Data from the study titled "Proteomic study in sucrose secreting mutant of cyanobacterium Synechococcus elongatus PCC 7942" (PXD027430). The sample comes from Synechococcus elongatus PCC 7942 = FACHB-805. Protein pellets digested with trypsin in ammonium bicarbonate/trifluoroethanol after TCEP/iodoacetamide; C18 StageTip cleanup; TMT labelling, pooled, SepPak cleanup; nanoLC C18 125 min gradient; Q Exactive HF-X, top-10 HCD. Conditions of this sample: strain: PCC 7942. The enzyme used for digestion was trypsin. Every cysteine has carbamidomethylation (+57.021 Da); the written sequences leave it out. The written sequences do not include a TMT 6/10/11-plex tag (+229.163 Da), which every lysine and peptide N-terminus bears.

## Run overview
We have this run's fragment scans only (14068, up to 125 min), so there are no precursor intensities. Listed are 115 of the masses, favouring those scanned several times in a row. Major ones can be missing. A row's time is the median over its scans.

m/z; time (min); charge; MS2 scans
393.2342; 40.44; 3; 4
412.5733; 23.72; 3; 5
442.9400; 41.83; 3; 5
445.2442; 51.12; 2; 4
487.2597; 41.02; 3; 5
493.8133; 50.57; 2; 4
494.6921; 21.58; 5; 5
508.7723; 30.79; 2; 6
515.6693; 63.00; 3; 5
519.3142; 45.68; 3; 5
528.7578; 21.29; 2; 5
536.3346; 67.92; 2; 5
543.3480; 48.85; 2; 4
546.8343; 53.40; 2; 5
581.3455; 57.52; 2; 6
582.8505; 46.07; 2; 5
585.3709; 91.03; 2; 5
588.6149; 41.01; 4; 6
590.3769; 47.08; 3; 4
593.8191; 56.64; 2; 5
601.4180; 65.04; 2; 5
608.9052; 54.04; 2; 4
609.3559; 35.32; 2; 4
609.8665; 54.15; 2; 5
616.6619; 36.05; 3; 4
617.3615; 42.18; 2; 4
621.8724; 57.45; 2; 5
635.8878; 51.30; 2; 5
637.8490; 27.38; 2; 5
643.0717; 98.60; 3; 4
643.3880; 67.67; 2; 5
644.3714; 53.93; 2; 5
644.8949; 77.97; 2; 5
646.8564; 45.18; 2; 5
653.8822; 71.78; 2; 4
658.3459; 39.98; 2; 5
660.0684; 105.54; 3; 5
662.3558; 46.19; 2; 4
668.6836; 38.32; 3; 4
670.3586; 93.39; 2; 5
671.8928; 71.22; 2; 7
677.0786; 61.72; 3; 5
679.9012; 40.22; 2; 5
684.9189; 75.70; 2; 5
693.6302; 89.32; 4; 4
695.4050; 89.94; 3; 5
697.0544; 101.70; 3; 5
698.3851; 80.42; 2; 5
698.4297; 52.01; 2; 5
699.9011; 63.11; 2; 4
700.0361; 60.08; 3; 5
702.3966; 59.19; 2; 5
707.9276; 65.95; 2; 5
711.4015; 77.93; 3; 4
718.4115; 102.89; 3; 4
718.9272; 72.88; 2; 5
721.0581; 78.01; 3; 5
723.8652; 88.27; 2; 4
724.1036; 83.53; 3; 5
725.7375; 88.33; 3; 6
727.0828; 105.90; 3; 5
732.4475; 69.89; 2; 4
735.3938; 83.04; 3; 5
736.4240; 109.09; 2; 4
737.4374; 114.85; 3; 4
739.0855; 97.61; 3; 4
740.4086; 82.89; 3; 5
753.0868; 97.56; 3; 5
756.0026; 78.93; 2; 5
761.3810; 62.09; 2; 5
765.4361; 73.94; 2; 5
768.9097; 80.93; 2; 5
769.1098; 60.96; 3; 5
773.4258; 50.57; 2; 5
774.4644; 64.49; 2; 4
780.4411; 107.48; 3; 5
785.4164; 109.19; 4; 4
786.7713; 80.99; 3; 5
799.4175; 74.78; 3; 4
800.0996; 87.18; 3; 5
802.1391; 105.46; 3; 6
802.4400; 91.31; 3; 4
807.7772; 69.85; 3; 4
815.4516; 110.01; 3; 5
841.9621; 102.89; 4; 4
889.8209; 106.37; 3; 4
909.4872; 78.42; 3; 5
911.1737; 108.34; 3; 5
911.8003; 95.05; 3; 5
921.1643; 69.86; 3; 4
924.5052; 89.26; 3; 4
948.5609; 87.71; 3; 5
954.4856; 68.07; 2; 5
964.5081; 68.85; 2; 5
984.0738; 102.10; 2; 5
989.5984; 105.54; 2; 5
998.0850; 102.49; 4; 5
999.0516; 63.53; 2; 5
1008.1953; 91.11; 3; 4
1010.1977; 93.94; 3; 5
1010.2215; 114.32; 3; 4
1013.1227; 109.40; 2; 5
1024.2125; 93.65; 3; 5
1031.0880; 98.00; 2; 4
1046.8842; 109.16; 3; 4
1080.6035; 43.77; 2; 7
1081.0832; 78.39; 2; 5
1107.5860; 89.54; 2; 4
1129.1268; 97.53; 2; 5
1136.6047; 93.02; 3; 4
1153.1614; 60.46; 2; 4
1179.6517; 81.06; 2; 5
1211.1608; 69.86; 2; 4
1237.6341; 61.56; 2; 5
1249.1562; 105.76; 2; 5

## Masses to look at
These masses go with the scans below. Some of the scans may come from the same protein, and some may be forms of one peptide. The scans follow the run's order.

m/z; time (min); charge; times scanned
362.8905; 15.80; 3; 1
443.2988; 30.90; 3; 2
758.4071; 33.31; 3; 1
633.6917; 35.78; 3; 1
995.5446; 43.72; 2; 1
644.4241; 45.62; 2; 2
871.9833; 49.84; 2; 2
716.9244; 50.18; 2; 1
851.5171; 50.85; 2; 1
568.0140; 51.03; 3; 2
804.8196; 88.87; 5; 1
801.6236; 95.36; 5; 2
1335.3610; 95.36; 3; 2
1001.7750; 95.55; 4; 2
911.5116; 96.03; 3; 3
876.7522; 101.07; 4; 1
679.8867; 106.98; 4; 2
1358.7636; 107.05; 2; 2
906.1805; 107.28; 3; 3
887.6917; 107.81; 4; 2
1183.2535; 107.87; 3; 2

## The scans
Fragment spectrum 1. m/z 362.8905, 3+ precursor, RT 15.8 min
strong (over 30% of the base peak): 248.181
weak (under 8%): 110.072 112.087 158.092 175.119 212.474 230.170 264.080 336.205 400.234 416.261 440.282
Suggested sequence: ARVDQIR (good, 90%)
Protein: Chaperonin GroEL (groEL, P22879)
Marked peaks:
112.09 → imm(R-NH3)
158.09 → y1-NH3
175.12 → y1
230.17 → cleaved tag
336.21 → b4²⁺
400.23 → b5²⁺
416.26 → y3
440.28 → b2-NH3

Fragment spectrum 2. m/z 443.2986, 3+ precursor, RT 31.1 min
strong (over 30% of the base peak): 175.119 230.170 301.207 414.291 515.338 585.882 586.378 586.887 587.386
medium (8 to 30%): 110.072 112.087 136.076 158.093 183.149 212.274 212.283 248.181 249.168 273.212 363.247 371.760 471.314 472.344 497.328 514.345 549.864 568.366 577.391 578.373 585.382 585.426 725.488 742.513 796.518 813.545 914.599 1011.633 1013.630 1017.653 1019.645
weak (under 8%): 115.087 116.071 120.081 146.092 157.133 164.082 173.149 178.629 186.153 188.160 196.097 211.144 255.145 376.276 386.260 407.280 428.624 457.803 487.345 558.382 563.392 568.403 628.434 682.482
Suggested sequence: ALTAPLKR (firm, 99%)
Protein: Chaperonin GroEL (groEL, P22879)
Marked peaks:
112.09 → imm(R-NH3)
158.09 → y1-NH3
175.12 → y1
183.15 → internal PL-CO
211.14 → internal PL
230.17 → cleaved tag
273.21 → a1
301.21 → b1
363.25 → y4-NH3²⁺
371.76 → y4²⁺
407.28 → y5²⁺
414.29 → b2
457.80 → y6²⁺
487.35 → a3
497.33 → b3-H2O
514.35 → y7²⁺
515.34 → b3
558.38 → a4
568.37 → b4-H2O
568.40 → internal PLK
577.39 → b7²⁺
586.38 → b4
628.43 → y3-NH3
725.49 → y4-NH3
742.51 → y4
796.52 → b6
813.55 → y5
914.60 → y6

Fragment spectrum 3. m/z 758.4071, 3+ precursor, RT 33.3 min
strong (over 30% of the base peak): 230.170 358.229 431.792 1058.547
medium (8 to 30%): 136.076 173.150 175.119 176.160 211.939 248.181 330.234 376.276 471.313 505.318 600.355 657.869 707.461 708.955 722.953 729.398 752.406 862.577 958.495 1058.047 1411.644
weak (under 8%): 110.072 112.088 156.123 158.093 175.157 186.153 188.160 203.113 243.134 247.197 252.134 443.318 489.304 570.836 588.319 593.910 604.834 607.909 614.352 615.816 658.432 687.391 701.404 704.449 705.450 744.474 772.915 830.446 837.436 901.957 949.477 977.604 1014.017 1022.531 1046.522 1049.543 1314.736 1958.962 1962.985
Suggested sequence: QIEETESSYDKEK (firm, 99%)
Protein: Chaperonin GroEL (groEL, P22879)
Marked peaks:
136.08 → imm(Y)
230.17 → cleaved tag
243.13 → internal IE
330.23 → a1
358.23 → b1
376.28 → y1
431.79 → y3²⁺
443.32 → a2
471.31 → b2
489.30 → y4²⁺
505.32 → y2
570.84 → y5²⁺
600.36 → b3
614.35 → y6²⁺
657.87 → y7²⁺
701.40 → a4
729.40 → b4
752.41 → parent-H2O³⁺
772.92 → y9²⁺
830.45 → b5
837.44 → y10²⁺
862.58 → y3
901.96 → y11²⁺
949.48 → b12²⁺
958.50 → y12²⁺
977.60 → y4
1046.52 → b7
1314.74 → y7
1411.64 → b10

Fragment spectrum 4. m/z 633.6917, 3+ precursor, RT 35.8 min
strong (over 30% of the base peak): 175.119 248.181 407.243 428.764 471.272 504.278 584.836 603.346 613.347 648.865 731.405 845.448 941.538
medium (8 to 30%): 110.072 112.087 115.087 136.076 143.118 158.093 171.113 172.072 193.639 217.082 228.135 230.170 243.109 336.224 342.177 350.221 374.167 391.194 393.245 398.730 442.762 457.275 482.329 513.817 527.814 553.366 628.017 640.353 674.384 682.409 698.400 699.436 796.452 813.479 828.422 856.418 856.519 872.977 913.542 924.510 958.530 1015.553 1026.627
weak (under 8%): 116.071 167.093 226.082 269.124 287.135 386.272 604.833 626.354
Suggested sequence: RIAENAGLNGAVISER (firm, 99%)
Protein: Chaperonin GroEL (groEL, P22879)
Marked peaks:
112.09 → imm(R-NH3)
143.12 → internal GL-CO
158.09 → y1-NH3
171.11 → internal GL
172.07 → internal NG
175.12 → y1
193.64 → b1²⁺
217.08 → internal SE
228.14 → internal LN
230.17 → cleaved tag
243.11 → internal NAG
287.14 → y2-NH3
342.18 → internal GLNG
350.22 → b4²⁺
374.17 → y3-NH3
386.27 → b1
391.19 → y3
398.73 → b5-NH3²⁺
407.24 → b5²⁺
442.76 → b6²⁺
471.27 → b7²⁺
482.33 → b2-NH3
504.28 → y4
527.81 → b8²⁺
553.37 → b3-NH3
584.84 → b9²⁺
603.35 → y5
604.83 → b10-NH3²⁺
613.35 → b10²⁺
628.02 → parent-NH3³⁺
640.35 → b11-NH3²⁺
648.87 → b11²⁺
674.38 → y6
682.41 → b4-NH3
698.40 → b12²⁺
699.44 → b4
731.41 → y7
796.45 → b5-NH3
813.48 → b5
828.42 → y8-NH3
845.45 → y8
913.54 → a7
924.51 → b7-NH3
941.54 → b7
958.53 → y9
1015.55 → y10

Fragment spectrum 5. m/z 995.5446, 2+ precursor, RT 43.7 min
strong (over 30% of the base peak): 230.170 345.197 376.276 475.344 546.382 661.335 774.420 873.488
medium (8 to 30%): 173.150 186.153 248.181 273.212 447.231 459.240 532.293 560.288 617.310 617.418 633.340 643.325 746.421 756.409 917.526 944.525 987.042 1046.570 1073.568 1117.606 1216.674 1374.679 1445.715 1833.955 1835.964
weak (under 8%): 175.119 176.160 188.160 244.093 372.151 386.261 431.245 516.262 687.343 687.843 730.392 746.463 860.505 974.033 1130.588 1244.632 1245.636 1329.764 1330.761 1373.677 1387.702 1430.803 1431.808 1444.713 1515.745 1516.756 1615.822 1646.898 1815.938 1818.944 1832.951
Suggested sequence: DNTTIVAEGNEAAVK (firm, 99%)
Protein: Chaperonin GroEL (groEL, P22879)
Marked peaks:
230.17 → cleaved tag
244.09 → internal NE
345.20 → b1
372.15 → internal AEGN
376.28 → y1
431.25 → a2
459.24 → b2
475.34 → y2
532.29 → a3
546.38 → y3
560.29 → b3
617.42 → y4
633.34 → a4
643.33 → b4-H2O
661.34 → b4
746.42 → a5
746.46 → y5
756.41 → b5-H2O
774.42 → b5
860.51 → y6
873.49 → b6
917.53 → y7
944.53 → b7
987.04 → parent-NH3²⁺
1046.57 → y8
1073.57 → b8
1117.61 → y9
1130.59 → b9
1216.67 → y10
1244.63 → b10
1245.64 → b10 isotope
1329.76 → y11
1373.68 → b11
1374.68 → b11 isotope
1430.80 → y12
1431.81 → y12 isotope
1444.71 → b12
1445.72 → b12 isotope
1515.75 → b13
1516.76 → b13 isotope

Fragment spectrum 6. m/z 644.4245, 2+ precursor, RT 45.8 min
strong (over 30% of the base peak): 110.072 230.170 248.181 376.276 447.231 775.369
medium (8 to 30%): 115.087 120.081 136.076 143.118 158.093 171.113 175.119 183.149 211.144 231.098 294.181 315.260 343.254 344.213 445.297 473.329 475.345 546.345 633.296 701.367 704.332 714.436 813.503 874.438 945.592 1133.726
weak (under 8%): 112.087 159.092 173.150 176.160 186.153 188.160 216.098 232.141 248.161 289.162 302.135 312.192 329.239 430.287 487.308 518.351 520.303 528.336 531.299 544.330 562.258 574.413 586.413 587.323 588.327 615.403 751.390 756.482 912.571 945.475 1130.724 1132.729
Suggested sequence: LSGGVAVVK (firm, 99%)
Protein: Chaperonin GroEL (groEL, P22879)
Marked peaks:
230.17 → cleaved tag
315.26 → a1
343.25 → b1
376.28 → y1
430.29 → b2
475.35 → y2
487.31 → b3
544.33 → b4
574.41 → y3
714.44 → b6
813.50 → b7
912.57 → b8
945.59 → y8

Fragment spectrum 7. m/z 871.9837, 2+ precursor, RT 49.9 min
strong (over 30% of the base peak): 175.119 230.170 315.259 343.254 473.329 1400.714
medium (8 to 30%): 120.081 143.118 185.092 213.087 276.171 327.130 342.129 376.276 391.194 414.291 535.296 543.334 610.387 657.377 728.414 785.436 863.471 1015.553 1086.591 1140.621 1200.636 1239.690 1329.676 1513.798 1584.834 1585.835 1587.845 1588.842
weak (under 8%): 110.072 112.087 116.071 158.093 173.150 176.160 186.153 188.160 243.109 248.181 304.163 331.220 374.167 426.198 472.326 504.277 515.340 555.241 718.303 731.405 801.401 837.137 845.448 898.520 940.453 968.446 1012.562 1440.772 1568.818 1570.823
Against scan 4, the neutral mass is about 156.10 Da lighter. Recurring here: that scan's y1, y3, y4, y7, y8 and y10. Moved by the same mass: that scan's b4 to 543.33 (b3 here), b5 to 657.38 (b4 here), b7 to 785.44 (b6 here).
Suggested sequence: IAENAGLNGAVISER (firm, 99%)
Protein: Chaperonin GroEL (groEL, P22879)
Marked peaks:
112.09 → imm(R-NH3)
158.09 → y1-NH3
175.12 → y1
230.17 → cleaved tag
243.11 → internal NAG
304.16 → y2
315.26 → a1
343.25 → b1
374.17 → y3-NH3
391.19 → y3
414.29 → b2
504.28 → y4
515.34 → a3
543.33 → b3
657.38 → b4
728.41 → b5
731.41 → y7
785.44 → b6
845.45 → y8
863.47 → parent-NH3²⁺
898.52 → b7
1012.56 → b8
1015.55 → y10
1086.59 → y11
1140.62 → b10
1200.64 → y12
1239.69 → b11
1329.68 → y13
1400.71 → y14

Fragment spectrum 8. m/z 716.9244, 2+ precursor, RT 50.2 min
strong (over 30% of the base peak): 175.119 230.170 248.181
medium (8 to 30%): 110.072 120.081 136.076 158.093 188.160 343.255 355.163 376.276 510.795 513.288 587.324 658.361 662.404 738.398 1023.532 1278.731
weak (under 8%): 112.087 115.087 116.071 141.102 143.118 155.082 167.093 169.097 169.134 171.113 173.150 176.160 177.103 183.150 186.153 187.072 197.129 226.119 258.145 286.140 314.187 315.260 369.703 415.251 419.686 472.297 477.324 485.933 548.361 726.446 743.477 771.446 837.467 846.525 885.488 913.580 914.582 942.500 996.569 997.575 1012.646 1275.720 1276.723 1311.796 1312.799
Suggested sequence: LEDAINATK (firm, 99%)
Protein: Chaperonin GroEL (groEL, P22879)
Marked peaks:
230.17 → cleaved tag
315.26 → a1
343.26 → b1
376.28 → y1
415.25 → y6-NH3²⁺
472.30 → b2
477.32 → y2
548.36 → y3
587.32 → b3
658.36 → b4
662.40 → y4
771.45 → b5
846.53 → y6
885.49 → b6

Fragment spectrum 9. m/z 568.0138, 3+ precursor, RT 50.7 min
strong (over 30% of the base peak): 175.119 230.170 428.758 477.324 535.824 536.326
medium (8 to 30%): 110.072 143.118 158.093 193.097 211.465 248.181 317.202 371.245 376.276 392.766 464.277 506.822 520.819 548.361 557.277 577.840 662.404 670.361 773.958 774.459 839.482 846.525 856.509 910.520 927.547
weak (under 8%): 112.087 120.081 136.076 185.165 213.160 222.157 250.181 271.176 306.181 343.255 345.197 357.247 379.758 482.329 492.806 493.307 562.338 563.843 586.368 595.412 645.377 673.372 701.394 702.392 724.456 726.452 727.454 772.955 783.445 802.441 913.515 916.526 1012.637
Compared with scan 8, the neutral mass is about 269.19 Da heavier. Shared peaks include that scan's b1, y1, y2, y3, y4 and y6. Shifted by that mass: scan 8's b3 to 856.51 (b5 here), b4 to 927.55 (b6 here).
Suggested sequence: LRLEDAINATK (firm, 99%)
Protein: Chaperonin GroEL (groEL, P22879)
Marked peaks:
112.09 → imm(R-NH3)
230.17 → cleaved tag
250.18 → b2²⁺
343.26 → b1
371.25 → b4²⁺
376.28 → y1
428.76 → b5²⁺
464.28 → b6²⁺
477.32 → y2
482.33 → b2-NH3
520.82 → b7²⁺
548.36 → y3
562.34 → parent-NH3³⁺
577.84 → b8²⁺
595.41 → b3-NH3
645.38 → y4-NH3
662.40 → y4
724.46 → b4-NH3
839.48 → b5-NH3
846.53 → y6
856.51 → b5
910.52 → b6-NH3
927.55 → b6

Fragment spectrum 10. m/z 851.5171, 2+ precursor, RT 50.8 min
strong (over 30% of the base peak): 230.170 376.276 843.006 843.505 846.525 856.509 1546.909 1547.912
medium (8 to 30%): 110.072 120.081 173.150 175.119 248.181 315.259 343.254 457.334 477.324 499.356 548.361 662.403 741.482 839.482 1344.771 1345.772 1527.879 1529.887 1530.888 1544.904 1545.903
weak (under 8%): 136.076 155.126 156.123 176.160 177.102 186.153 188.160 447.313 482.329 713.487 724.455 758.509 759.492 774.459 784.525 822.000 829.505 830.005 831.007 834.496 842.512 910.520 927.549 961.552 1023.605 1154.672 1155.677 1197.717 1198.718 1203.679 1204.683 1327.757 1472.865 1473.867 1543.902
The same neutral mass as scan 9, at another charge and at about the same time. Recurring here: that scan's b1, b5, b6, y1, y2, y3, y4 and y6.
Suggested sequence: LRLEDAINATK (firm, 99%)
Protein: Chaperonin GroEL (groEL, P22879)
Marked peaks:
230.17 → cleaved tag
315.26 → a1
343.25 → b1
376.28 → y1
477.32 → y2
482.33 → b2-NH3
499.36 → b2
548.36 → y3
662.40 → y4
713.49 → a4
724.46 → b4-NH3
741.48 → b4
829.51 → y6-NH3
839.48 → b5-NH3
842.51 → parent-H2O²⁺
843.01 → parent-NH3²⁺
843.51 → parent-NH3²⁺ isotope
846.53 → y6
856.51 → b5
910.52 → b6-NH3
927.55 → b6
961.55 → y7
1023.61 → b7-NH3
1154.67 → b8
1155.68 → b8 isotope
1203.68 → y9
1204.68 → y9 isotope

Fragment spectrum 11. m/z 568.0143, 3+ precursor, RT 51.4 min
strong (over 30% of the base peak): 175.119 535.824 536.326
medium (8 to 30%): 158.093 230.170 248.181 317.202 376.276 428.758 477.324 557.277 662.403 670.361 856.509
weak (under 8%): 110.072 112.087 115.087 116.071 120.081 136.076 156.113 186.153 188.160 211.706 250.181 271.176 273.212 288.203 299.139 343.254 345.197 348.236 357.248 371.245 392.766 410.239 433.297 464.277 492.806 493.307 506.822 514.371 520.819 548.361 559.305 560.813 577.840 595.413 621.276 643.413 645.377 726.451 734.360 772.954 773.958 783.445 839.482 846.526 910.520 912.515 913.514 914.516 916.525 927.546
Same neutral mass as scan 10, at another charge. Shared peaks include scan 10's b1, b5, b6, y1, y2, y3, y4 and y6.
Suggested sequence: LRLEDAINATK (firm, 99%)
Protein: Chaperonin GroEL (groEL, P22879)
Marked peaks:
112.09 → imm(R-NH3)
230.17 → cleaved tag
250.18 → b2²⁺
343.25 → b1
371.25 → b4²⁺
376.28 → y1
428.76 → b5²⁺
464.28 → b6²⁺
477.32 → y2
520.82 → b7²⁺
548.36 → y3
577.84 → b8²⁺
595.41 → b3-NH3
645.38 → y4-NH3
662.40 → y4
839.48 → b5-NH3
846.53 → y6
856.51 → b5
910.52 → b6-NH3
927.55 → b6
Likely interfering peptide: DM(+15.99)EIILR, charge 2, m/z 567.82; its peaks: y1 175.12, y2 288.20, y4 514.37, b3 621.28, y5 643.41, b4 734.36

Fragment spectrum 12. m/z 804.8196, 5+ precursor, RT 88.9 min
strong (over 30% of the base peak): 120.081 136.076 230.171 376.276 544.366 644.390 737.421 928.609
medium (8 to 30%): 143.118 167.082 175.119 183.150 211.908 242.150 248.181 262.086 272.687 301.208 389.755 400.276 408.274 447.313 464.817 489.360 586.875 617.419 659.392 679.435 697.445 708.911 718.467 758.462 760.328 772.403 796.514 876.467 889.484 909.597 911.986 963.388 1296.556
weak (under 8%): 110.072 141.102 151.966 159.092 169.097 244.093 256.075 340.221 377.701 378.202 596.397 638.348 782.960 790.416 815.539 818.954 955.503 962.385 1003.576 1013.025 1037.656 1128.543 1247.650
Suggested sequence: VKELPFDEGYDASNNQFVNM(+15.99)FTAGIVDPAK (firm, 99%)
Protein: Chaperonin GroEL (groEL, P22879)
Marked peaks:
120.08 → imm(F)
136.08 → imm(Y)
141.10 → internal PA-CO
169.10 → internal PA
230.17 → cleaved tag
242.15 → internal AGI
262.09 → internal NM(+15.99)
272.69 → y3²⁺
376.28 → y1
408.27 → b3²⁺
447.31 → y2
464.82 → b4²⁺
544.37 → y3
586.88 → b6²⁺
644.39 → b7²⁺
659.39 → y4
697.45 → internal KELP
708.91 → b8²⁺
737.42 → b9²⁺
758.46 → y5
815.54 → b3
818.95 → b10²⁺
876.47 → b11²⁺
911.99 → b12²⁺
955.50 → b13²⁺

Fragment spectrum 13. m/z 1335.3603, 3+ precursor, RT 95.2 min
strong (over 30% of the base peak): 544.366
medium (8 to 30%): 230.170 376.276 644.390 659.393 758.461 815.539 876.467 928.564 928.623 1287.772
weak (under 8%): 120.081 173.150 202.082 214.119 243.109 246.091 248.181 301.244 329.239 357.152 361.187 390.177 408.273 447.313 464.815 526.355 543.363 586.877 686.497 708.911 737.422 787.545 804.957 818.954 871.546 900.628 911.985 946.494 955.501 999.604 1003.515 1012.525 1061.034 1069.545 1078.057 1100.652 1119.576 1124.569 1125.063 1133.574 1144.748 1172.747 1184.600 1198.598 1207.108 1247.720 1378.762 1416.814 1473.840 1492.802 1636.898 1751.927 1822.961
Relative to scan 12, the neutral mass is about 16.00 Da lighter. Shared peaks include scan 12's b11²⁺, b12²⁺, b13²⁺, y1, y2, y3, y4 and y5.
Suggested sequence: VKELPFDEGYDASNNQFVNMFTAGIVDPAK (firm, 99%)
Protein: Chaperonin GroEL (groEL, P22879)
Marked peaks:
120.08 → imm(F)
202.08 → internal SN
214.12 → internal VN
230.17 → cleaved tag
243.11 → internal NQ
246.09 → internal NM
301.24 → a1
329.24 → b1
357.15 → internal NNQ
361.19 → internal FVN
376.28 → y1
390.18 → internal NQF
408.27 → b3²⁺
447.31 → y2
464.82 → b4²⁺
526.36 → y3-H2O
544.37 → y3
586.88 → b6²⁺
644.39 → b7²⁺
659.39 → y4
686.50 → b2
708.91 → b8²⁺
737.42 → b9²⁺
758.46 → y5
787.55 → a3
815.54 → b3
818.95 → b10²⁺
871.55 → y6
876.47 → b11²⁺
900.63 → a4
911.99 → b12²⁺
928.56 → y7
928.62 → b4
946.49 → b13-H2O²⁺
955.50 → b13²⁺
999.60 → y8
1003.52 → b14-H2O²⁺
1012.53 → b14²⁺
1061.03 → b15-NH3²⁺
1069.55 → b15²⁺
1100.65 → y9
1124.57 → b16-H2O²⁺
1125.06 → b16-NH3²⁺
1133.57 → b16²⁺
1144.75 → a6
1172.75 → b6
1184.60 → y20²⁺
1198.60 → b17-NH3²⁺
1207.11 → b17²⁺
1247.72 → y10
1287.77 → b7
1378.76 → y11
1416.81 → b8
1473.84 → b9
1492.80 → y12
1636.90 → b10
1751.93 → b11
1822.96 → b12

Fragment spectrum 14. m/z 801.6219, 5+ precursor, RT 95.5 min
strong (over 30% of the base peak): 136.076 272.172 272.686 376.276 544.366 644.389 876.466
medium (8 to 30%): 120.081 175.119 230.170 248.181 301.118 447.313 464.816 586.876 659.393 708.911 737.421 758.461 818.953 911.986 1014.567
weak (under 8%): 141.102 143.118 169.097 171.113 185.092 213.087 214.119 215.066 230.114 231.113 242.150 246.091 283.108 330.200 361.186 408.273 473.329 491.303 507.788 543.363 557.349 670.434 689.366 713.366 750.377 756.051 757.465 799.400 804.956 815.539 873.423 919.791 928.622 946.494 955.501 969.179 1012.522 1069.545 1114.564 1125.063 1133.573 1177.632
The same neutral mass as scan 13, in a different charge state and at about the same time. The peaks in common include scan 13's b14²⁺, b15²⁺, b16²⁺, y1, y2, y3, y4 and y5.
Suggested sequence: VKELPFDEGYDASNNQFVNMFTAGIVDPAK (firm, 99%)
Protein: Chaperonin GroEL (groEL, P22879)
Marked peaks:
120.08 → imm(F)
136.08 → imm(Y)
141.10 → internal PA-CO
143.12 → internal GI-CO
169.10 → internal PA
171.11 → internal GI
185.09 → internal DP-CO
213.09 → internal DP
214.12 → internal VN
230.11 → internal TAG
230.17 → cleaved tag
242.15 → internal AGI
246.09 → internal NM
272.69 → y3²⁺
330.20 → y4²⁺
361.19 → internal FVN
376.28 → y1
408.27 → b3²⁺
447.31 → y2
464.82 → b4²⁺
491.30 → y8-H2O²⁺
544.37 → y3
586.88 → b6²⁺
644.39 → b7²⁺
659.39 → y4
708.91 → b8²⁺
737.42 → b9²⁺
758.46 → y5
815.54 → b3
818.95 → b10²⁺
876.47 → b11²⁺
911.99 → b12²⁺
928.62 → b4
946.49 → b13-H2O²⁺
955.50 → b13²⁺
1012.52 → b14²⁺
1069.55 → b15²⁺
1125.06 → b16-NH3²⁺
1133.57 → b16²⁺
Likely interfering peptide: VVELSQEYLGAIGTAWADPR, charge 3, m/z 802.10; its peaks: y1 175.12, y2 272.17, b3 557.35, b4 670.43, b5 757.47, y8 873.42, b7 1014.57, y11 1114.56, b8 1177.63

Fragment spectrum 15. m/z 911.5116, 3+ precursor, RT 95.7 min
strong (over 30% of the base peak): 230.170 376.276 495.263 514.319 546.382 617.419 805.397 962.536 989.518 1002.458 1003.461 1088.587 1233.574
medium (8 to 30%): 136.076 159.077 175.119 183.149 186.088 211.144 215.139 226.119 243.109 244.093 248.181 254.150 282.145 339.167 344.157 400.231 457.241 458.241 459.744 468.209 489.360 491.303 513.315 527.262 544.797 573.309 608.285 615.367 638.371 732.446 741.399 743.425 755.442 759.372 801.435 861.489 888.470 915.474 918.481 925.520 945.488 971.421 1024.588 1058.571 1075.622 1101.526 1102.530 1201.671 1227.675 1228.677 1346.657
Suggested sequence: AM(+15.99)LEDIAVLTGGQLITEDAGLK (firm, 99%)
Protein: Chaperonin GroEL (groEL, P22879)
Marked peaks:
230.17 → cleaved tag
243.11 → internal GGQ
244.09 → internal DAG
344.16 → internal TGGQ
376.28 → y1
489.36 → y2
546.38 → y3
617.42 → y4
732.45 → y5
741.40 → b5-CH4SO
805.40 → b5
861.49 → y6
918.48 → b6
925.52 → b7-CH4SO
962.54 → y7
989.52 → b7
1024.59 → b8-CH4SO
1075.62 → y8
1088.59 → b8
1201.67 → b9
Likely interfering peptide: NGITQGDCSAIISELGSYFDK, charge 3, m/z 911.80; its peaks: y2 491.30, b3 514.32, b4 615.37, y3 638.37, b5 743.43, y4 801.44, y5 888.47, b7 915.47, y6 945.49, y7 1058.57, b10 1233.57, b11 1346.66

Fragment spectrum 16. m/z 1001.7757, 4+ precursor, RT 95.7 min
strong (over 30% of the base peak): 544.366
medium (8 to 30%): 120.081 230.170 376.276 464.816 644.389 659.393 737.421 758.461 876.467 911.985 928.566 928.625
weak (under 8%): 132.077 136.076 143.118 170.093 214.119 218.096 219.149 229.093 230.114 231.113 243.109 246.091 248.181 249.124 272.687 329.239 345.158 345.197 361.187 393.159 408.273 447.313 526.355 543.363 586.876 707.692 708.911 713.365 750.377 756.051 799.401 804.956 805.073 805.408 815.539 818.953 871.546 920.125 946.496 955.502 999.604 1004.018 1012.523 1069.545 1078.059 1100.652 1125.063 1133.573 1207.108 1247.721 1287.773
Same neutral mass as scan 14, at another charge and at about the same time. Shared peaks include that scan's b15²⁺, b16²⁺, y1, y2, y3, y3²⁺, y4 and y5.
Suggested sequence: VKELPFDEGYDASNNQFVNMFTAGIVDPAK (firm, 99%)
Protein: Chaperonin GroEL (groEL, P22879)
Marked peaks:
120.08 → imm(F)
136.08 → imm(Y)
214.12 → internal VN
218.10 → internal NM-CO
229.09 → internal NN
230.11 → internal TAG
230.17 → cleaved tag
231.11 → internal FT-H2O
243.11 → internal NQ
246.09 → internal NM
249.12 → internal FT
272.69 → y3²⁺
329.24 → b1
345.16 → internal VNM
361.19 → internal FVN
376.28 → y1
393.16 → internal NMF
408.27 → b3²⁺
447.31 → y2
464.82 → b4²⁺
526.36 → y3-H2O
544.37 → y3
586.88 → b6²⁺
644.39 → b7²⁺
659.39 → y4
708.91 → b8²⁺
737.42 → b9²⁺
758.46 → y5
815.54 → b3
818.95 → b10²⁺
871.55 → y6
876.47 → b11²⁺
911.99 → b12²⁺
928.57 → y7
928.63 → b4
946.50 → b13-H2O²⁺
955.50 → b13²⁺
999.60 → y8
1004.02 → b14-NH3²⁺
1012.52 → b14²⁺
1069.55 → b15²⁺
1100.65 → y9
1125.06 → b16-NH3²⁺
1133.57 → b16²⁺
1207.11 → b17²⁺
1247.72 → y10
1287.77 → b7

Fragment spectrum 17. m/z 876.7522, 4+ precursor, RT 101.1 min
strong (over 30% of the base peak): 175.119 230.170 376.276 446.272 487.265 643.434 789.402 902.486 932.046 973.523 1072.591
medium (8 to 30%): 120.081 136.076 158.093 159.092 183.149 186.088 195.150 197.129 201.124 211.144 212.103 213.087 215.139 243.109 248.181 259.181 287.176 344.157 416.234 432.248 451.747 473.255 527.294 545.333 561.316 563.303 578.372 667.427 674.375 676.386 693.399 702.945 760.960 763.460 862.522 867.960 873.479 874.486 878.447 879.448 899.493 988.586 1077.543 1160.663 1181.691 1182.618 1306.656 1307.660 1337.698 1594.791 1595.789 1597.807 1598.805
Suggested sequence: AMLEDIAVLTGGQLITEDAGLKLDTTK (firm, 99%)
Protein: Chaperonin GroEL (groEL, P22879)
Marked peaks:
230.17 → cleaved tag
243.11 → internal GGQ
344.16 → internal TGGQ
376.28 → y1
432.25 → b2
545.33 → b3
578.37 → y3
667.43 → y8²⁺
674.38 → b4
693.40 → y4
702.95 → y9²⁺
789.40 → b5
874.49 → a6
902.49 → b6
932.05 → y13²⁺
973.52 → b7
988.59 → y14²⁺
1072.59 → b8
Likely interfering peptide: GEFLSDAQLDALSR, charge 2, m/z 875.96; its peaks: y1 175.12, b2 416.23, y4 446.27, b3 563.30, b4 676.39, y8 873.48, b6 878.45, b8 1077.54

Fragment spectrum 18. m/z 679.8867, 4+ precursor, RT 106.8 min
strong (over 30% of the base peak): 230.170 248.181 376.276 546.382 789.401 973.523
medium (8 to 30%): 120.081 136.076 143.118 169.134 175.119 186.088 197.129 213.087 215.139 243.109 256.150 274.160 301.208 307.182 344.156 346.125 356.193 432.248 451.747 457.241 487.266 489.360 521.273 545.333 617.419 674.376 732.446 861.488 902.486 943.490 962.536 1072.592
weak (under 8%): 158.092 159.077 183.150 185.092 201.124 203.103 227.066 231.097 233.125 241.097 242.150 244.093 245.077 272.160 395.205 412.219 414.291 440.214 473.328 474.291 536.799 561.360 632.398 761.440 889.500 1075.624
Compared with scan 15, the neutral mass is about 16.00 Da lighter. Recurring here: that scan's y1, y2, y3, y4, y5, y6, y7 and y8. Moved by the same mass: scan 15's b5 to 789.40, b6 to 902.49, b7 to 973.52, b8 to 1072.59.
Suggested sequence: AMLEDIAVLTGGQLITEDAGLK (firm, 99%)
Protein: Chaperonin GroEL (groEL, P22879)
Marked peaks:
158.09 → internal GQ-CO
159.08 → internal TG
186.09 → internal GQ
197.13 → internal LT-H2O
203.10 → internal TE-CO
213.09 → internal TE-H2O
215.14 → internal LT
227.07 → internal ED-H2O
230.17 → cleaved tag
231.10 → internal TE
242.15 → internal QL
243.11 → internal GGQ
244.09 → internal DAG
245.08 → internal ED
272.16 → internal LTG
301.21 → b1
344.16 → internal TGGQ
346.13 → internal TED
356.19 → internal GGQL
376.28 → y1
432.25 → b2
489.36 → y2
545.33 → b3
546.38 → y3
617.42 → y4
674.38 → b4
732.45 → y5
789.40 → b5
861.49 → y6
902.49 → b6
962.54 → y7
973.52 → b7
1072.59 → b8
1075.62 → y8

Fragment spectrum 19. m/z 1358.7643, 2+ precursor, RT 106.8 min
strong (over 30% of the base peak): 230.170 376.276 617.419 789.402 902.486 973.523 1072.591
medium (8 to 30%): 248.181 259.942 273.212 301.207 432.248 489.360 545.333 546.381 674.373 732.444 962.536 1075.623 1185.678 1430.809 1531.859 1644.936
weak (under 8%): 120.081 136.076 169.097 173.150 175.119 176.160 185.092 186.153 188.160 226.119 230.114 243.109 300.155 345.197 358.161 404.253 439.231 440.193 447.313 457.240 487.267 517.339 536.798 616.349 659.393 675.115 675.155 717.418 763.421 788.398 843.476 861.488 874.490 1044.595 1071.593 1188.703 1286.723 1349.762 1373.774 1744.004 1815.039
Same neutral mass as scan 18, at another charge and at about the same time. Shared peaks include that scan's y1, y2, y3, y4, y5, y6, y7 and y8.
Suggested sequence: AMLEDIAVLTGGQLITEDAGLK (firm, 99%)
Protein: Chaperonin GroEL (groEL, P22879)
Marked peaks:
230.17 → cleaved tag
243.11 → internal GGQ
273.21 → a1
300.16 → internal DIA
301.21 → b1
358.16 → internal LED
376.28 → y1
404.25 → a2
432.25 → b2
489.36 → y2
517.34 → a3
545.33 → b3
546.38 → y3
617.42 → y4
674.37 → b4
732.44 → y5
789.40 → b5
843.48 → y6-H2O
861.49 → y6
874.49 → a6
902.49 → b6
962.54 → y7
973.52 → b7
1044.60 → a8
1072.59 → b8
1075.62 → y8
1185.68 → b9
1188.70 → y9
1286.72 → b10
1349.76 → parent-H2O²⁺
1373.77 → y11
1430.81 → y12
1531.86 → y13
1644.94 → y14
1744.00 → y15
1815.04 → y16

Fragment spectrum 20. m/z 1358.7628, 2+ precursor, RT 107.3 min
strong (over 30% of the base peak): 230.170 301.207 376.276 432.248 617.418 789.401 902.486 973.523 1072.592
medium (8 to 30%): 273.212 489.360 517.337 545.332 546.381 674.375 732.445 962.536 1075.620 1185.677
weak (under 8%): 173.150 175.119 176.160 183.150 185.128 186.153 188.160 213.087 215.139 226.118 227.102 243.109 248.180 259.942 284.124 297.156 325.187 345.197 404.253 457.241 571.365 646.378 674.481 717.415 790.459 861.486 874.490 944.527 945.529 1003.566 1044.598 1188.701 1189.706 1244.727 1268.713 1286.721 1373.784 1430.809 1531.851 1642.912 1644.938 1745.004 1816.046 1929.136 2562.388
Same precursor as scan 19 and at about the same time. Shared peaks include scan 19's y6, y7, y8, y9, y11, y12, y13 and y14.
Suggested sequence: AMLEDIAVLTGGQLITEDAGLK (firm, 99%)
Protein: Chaperonin GroEL (groEL, P22879)
Marked peaks:
185.13 → internal IA
215.14 → internal LT
230.17 → cleaved tag
243.11 → internal GGQ
273.21 → a1
301.21 → b1
376.28 → y1
404.25 → a2
432.25 → b2
489.36 → y2
517.34 → a3
545.33 → b3
546.38 → y3
617.42 → y4
646.38 → a4
674.38 → b4
732.45 → y5
789.40 → b5
861.49 → y6
874.49 → a6
902.49 → b6
944.53 → y7-H2O
945.53 → a7
962.54 → y7
973.52 → b7
1044.60 → a8
1072.59 → b8
1075.62 → y8
1185.68 → b9
1188.70 → y9
1189.71 → y9 isotope
1268.71 → b10-H2O
1286.72 → b10
1373.78 → y11
1430.81 → y12
1531.85 → y13
1644.94 → y14

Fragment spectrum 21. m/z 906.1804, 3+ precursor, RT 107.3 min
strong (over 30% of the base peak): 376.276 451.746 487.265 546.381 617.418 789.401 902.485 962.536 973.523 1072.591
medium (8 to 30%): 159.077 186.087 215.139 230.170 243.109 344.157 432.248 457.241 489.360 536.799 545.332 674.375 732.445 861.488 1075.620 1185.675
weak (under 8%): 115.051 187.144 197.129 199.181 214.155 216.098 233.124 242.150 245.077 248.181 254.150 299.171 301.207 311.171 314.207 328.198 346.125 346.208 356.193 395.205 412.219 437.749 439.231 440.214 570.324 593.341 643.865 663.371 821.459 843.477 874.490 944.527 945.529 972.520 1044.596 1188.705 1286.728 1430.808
Same neutral mass as scan 18, in a different charge state and at about the same time. Recurring here: scan 18's y1, y2, y3, y4, y5, y6, y7 and y8.
Suggested sequence: AMLEDIAVLTGGQLITEDAGLK (firm, 99%)
Protein: Chaperonin GroEL (groEL, P22879)
Marked peaks:
115.05 → internal GG
159.08 → internal TG
186.09 → internal GQ
187.14 → internal LT-CO
197.13 → internal LT-H2O
214.16 → internal QL-CO
215.14 → internal LT
216.10 → internal TGG
230.17 → cleaved tag
242.15 → internal QL
243.11 → internal GGQ
245.08 → internal ED
299.17 → internal GQL
301.21 → b1
314.21 → internal VLT
344.16 → internal TGGQ
346.13 → internal TED
356.19 → internal GGQL
376.28 → y1
432.25 → b2
489.36 → y2
545.33 → b3
546.38 → y3
617.42 → y4
674.38 → b4
732.45 → y5
789.40 → b5
843.48 → y6-H2O
861.49 → y6
874.49 → a6
902.49 → b6
944.53 → y7-H2O
945.53 → a7
962.54 → y7
973.52 → b7
1044.60 → a8
1072.59 → b8
1075.62 → y8
1185.68 → b9
1188.71 → y9
1286.73 → b10
1430.81 → y12

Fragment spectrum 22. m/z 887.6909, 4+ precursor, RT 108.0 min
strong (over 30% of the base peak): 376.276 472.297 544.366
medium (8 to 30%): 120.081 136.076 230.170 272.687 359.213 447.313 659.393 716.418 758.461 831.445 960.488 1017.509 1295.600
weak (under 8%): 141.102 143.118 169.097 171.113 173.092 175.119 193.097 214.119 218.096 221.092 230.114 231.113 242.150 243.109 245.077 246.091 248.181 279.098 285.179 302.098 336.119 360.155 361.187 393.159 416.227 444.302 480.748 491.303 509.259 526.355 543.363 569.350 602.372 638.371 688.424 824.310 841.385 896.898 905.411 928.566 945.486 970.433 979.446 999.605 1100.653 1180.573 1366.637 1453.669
Relative to scan 13, this peptide measures about 456.32 Da lighter. Shared peaks include scan 13's y1, y2, y3, y4, y5, y7, y8 and y9. Shifted by that mass: scan 13's b3 to 359.21 (b1 here), b4 to 472.30 (b2 here), b6 to 716.42 (b4 here), b7 to 831.45 (b5 here), b8 to 960.49 (b6 here).
Suggested sequence: ELPFDEGYDASNNQFVNMFTAGIVDPAK (firm, 99%)
Protein: Chaperonin GroEL (groEL, P22879)
Marked peaks:
120.08 → imm(F)
136.08 → imm(Y)
141.10 → internal PA-CO
143.12 → internal GI-CO
169.10 → internal PA
171.11 → internal GI
173.09 → internal TA
193.10 → internal GY-CO
214.12 → internal VN
218.10 → internal NM-CO
221.09 → internal GY
230.11 → internal TAG
230.17 → cleaved tag
242.15 → internal AGI
243.11 → internal NQ
245.08 → internal DE
246.09 → internal NM
272.69 → y3²⁺
279.10 → internal YD
302.10 → internal DEG
336.12 → internal GYD
359.21 → b1
360.16 → internal PFD
361.19 → internal FVN
376.28 → y1
393.16 → internal NMF
444.30 → a2
447.31 → y2
472.30 → b2
491.30 → y8-H2O²⁺
526.36 → y3-H2O
544.37 → y3
569.35 → b3
659.39 → y4
688.42 → a4
716.42 → b4
758.46 → y5
831.45 → b5
928.57 → y7
960.49 → b6
999.61 → y8
1017.51 → b7
1100.65 → y9
1180.57 → b8
1295.60 → b9
1366.64 → b10
1453.67 → b11

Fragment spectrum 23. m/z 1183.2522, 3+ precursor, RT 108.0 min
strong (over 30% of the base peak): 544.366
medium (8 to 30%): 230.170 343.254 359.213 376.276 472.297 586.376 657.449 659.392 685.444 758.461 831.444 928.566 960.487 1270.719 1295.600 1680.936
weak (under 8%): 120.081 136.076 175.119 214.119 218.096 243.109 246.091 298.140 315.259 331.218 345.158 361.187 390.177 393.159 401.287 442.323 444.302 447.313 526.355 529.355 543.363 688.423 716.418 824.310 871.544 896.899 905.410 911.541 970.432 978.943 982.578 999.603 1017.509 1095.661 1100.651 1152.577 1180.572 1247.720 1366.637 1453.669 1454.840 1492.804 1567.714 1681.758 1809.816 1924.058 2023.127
Same neutral mass as scan 22, in a different charge state and at about the same time. Recurring here: scan 22's y1, y2, y3, y4, y5, y7, y8 and y9.
Suggested sequence: ELPFDEGYDASNNQFVNMFTAGIVDPAK (firm, 99%)
Protein: Chaperonin GroEL (groEL, P22879)
Marked peaks:
120.08 → imm(F)
136.08 → imm(Y)
214.12 → internal VN
218.10 → internal NM-CO
230.17 → cleaved tag
243.11 → internal NQ
246.09 → internal NM
331.22 → a1
345.16 → internal VNM
359.21 → b1
361.19 → internal FVN
376.28 → y1
390.18 → internal NQF
393.16 → internal NMF
444.30 → a2
447.31 → y2
472.30 → b2
526.36 → y3-H2O
544.37 → y3
659.39 → y4
688.42 → a4
716.42 → b4
758.46 → y5
831.44 → b5
871.54 → y6
911.54 → y7-NH3
928.57 → y7
960.49 → b6
982.58 → y8-NH3
999.60 → y8
1017.51 → b7
1100.65 → y9
1152.58 → a8
1180.57 → b8
1247.72 → y10
1295.60 → b9
1366.64 → b10
1453.67 → b11
1492.80 → y12
1567.71 → b12
1681.76 → b13
1809.82 → b14
Likely interfering peptide: IVSGVPEAIPVVGSAMVELLR, charge 2, m/z 1183.19; its peaks: y1 175.12, y3 401.29, b2 442.32, b3 529.36, b4 586.38, b5 685.44, b9 1095.66, y12 1270.72, y14 1454.84, y16 1680.94, y19 1924.06, y20 2023.13

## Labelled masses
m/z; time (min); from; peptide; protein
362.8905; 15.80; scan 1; ARVDQIR; groEL
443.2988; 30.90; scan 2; ALTAPLKR; groEL
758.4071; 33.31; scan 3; QIEETESSYDKEK; groEL
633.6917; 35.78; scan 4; RIAENAGLNGAVISER; groEL
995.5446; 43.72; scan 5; DNTTIVAEGNEAAVK; groEL
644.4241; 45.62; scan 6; LSGGVAVVK; groEL
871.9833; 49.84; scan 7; IAENAGLNGAVISER; groEL
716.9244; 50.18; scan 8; LEDAINATK; groEL
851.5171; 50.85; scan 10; LRLEDAINATK; groEL
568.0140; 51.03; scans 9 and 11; LRLEDAINATK; groEL
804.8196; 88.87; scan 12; VKELPFDEGYDASNNQFVNM(+15.99)FTAGIVDPAK; groEL
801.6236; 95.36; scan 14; VKELPFDEGYDASNNQFVNMFTAGIVDPAK; groEL
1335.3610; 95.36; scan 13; VKELPFDEGYDASNNQFVNMFTAGIVDPAK; groEL
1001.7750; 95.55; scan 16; VKELPFDEGYDASNNQFVNMFTAGIVDPAK; groEL
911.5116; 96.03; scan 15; AM(+15.99)LEDIAVLTGGQLITEDAGLK; groEL
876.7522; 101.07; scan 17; AMLEDIAVLTGGQLITEDAGLKLDTTK; groEL
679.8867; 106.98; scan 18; AMLEDIAVLTGGQLITEDAGLK; groEL
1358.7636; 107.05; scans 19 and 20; AMLEDIAVLTGGQLITEDAGLK; groEL
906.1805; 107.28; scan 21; AMLEDIAVLTGGQLITEDAGLK; groEL
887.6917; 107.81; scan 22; ELPFDEGYDASNNQFVNMFTAGIVDPAK; groEL
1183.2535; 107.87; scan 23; ELPFDEGYDASNNQFVNMFTAGIVDPAK; groEL

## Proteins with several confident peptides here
- Scans 1, 2, 3, 4, 5, 6, 7, 8, 9, 10, 11, 12, 13, 14, 15, 16, 17, 18, 19, 20, 21, 22 and 23: 13 peptides of Chaperonin GroEL (groEL, P22879). These scans cover residues 286-312, 327-348, 350-362, 370-378, 392-402 and 446-498 of its 544 residues.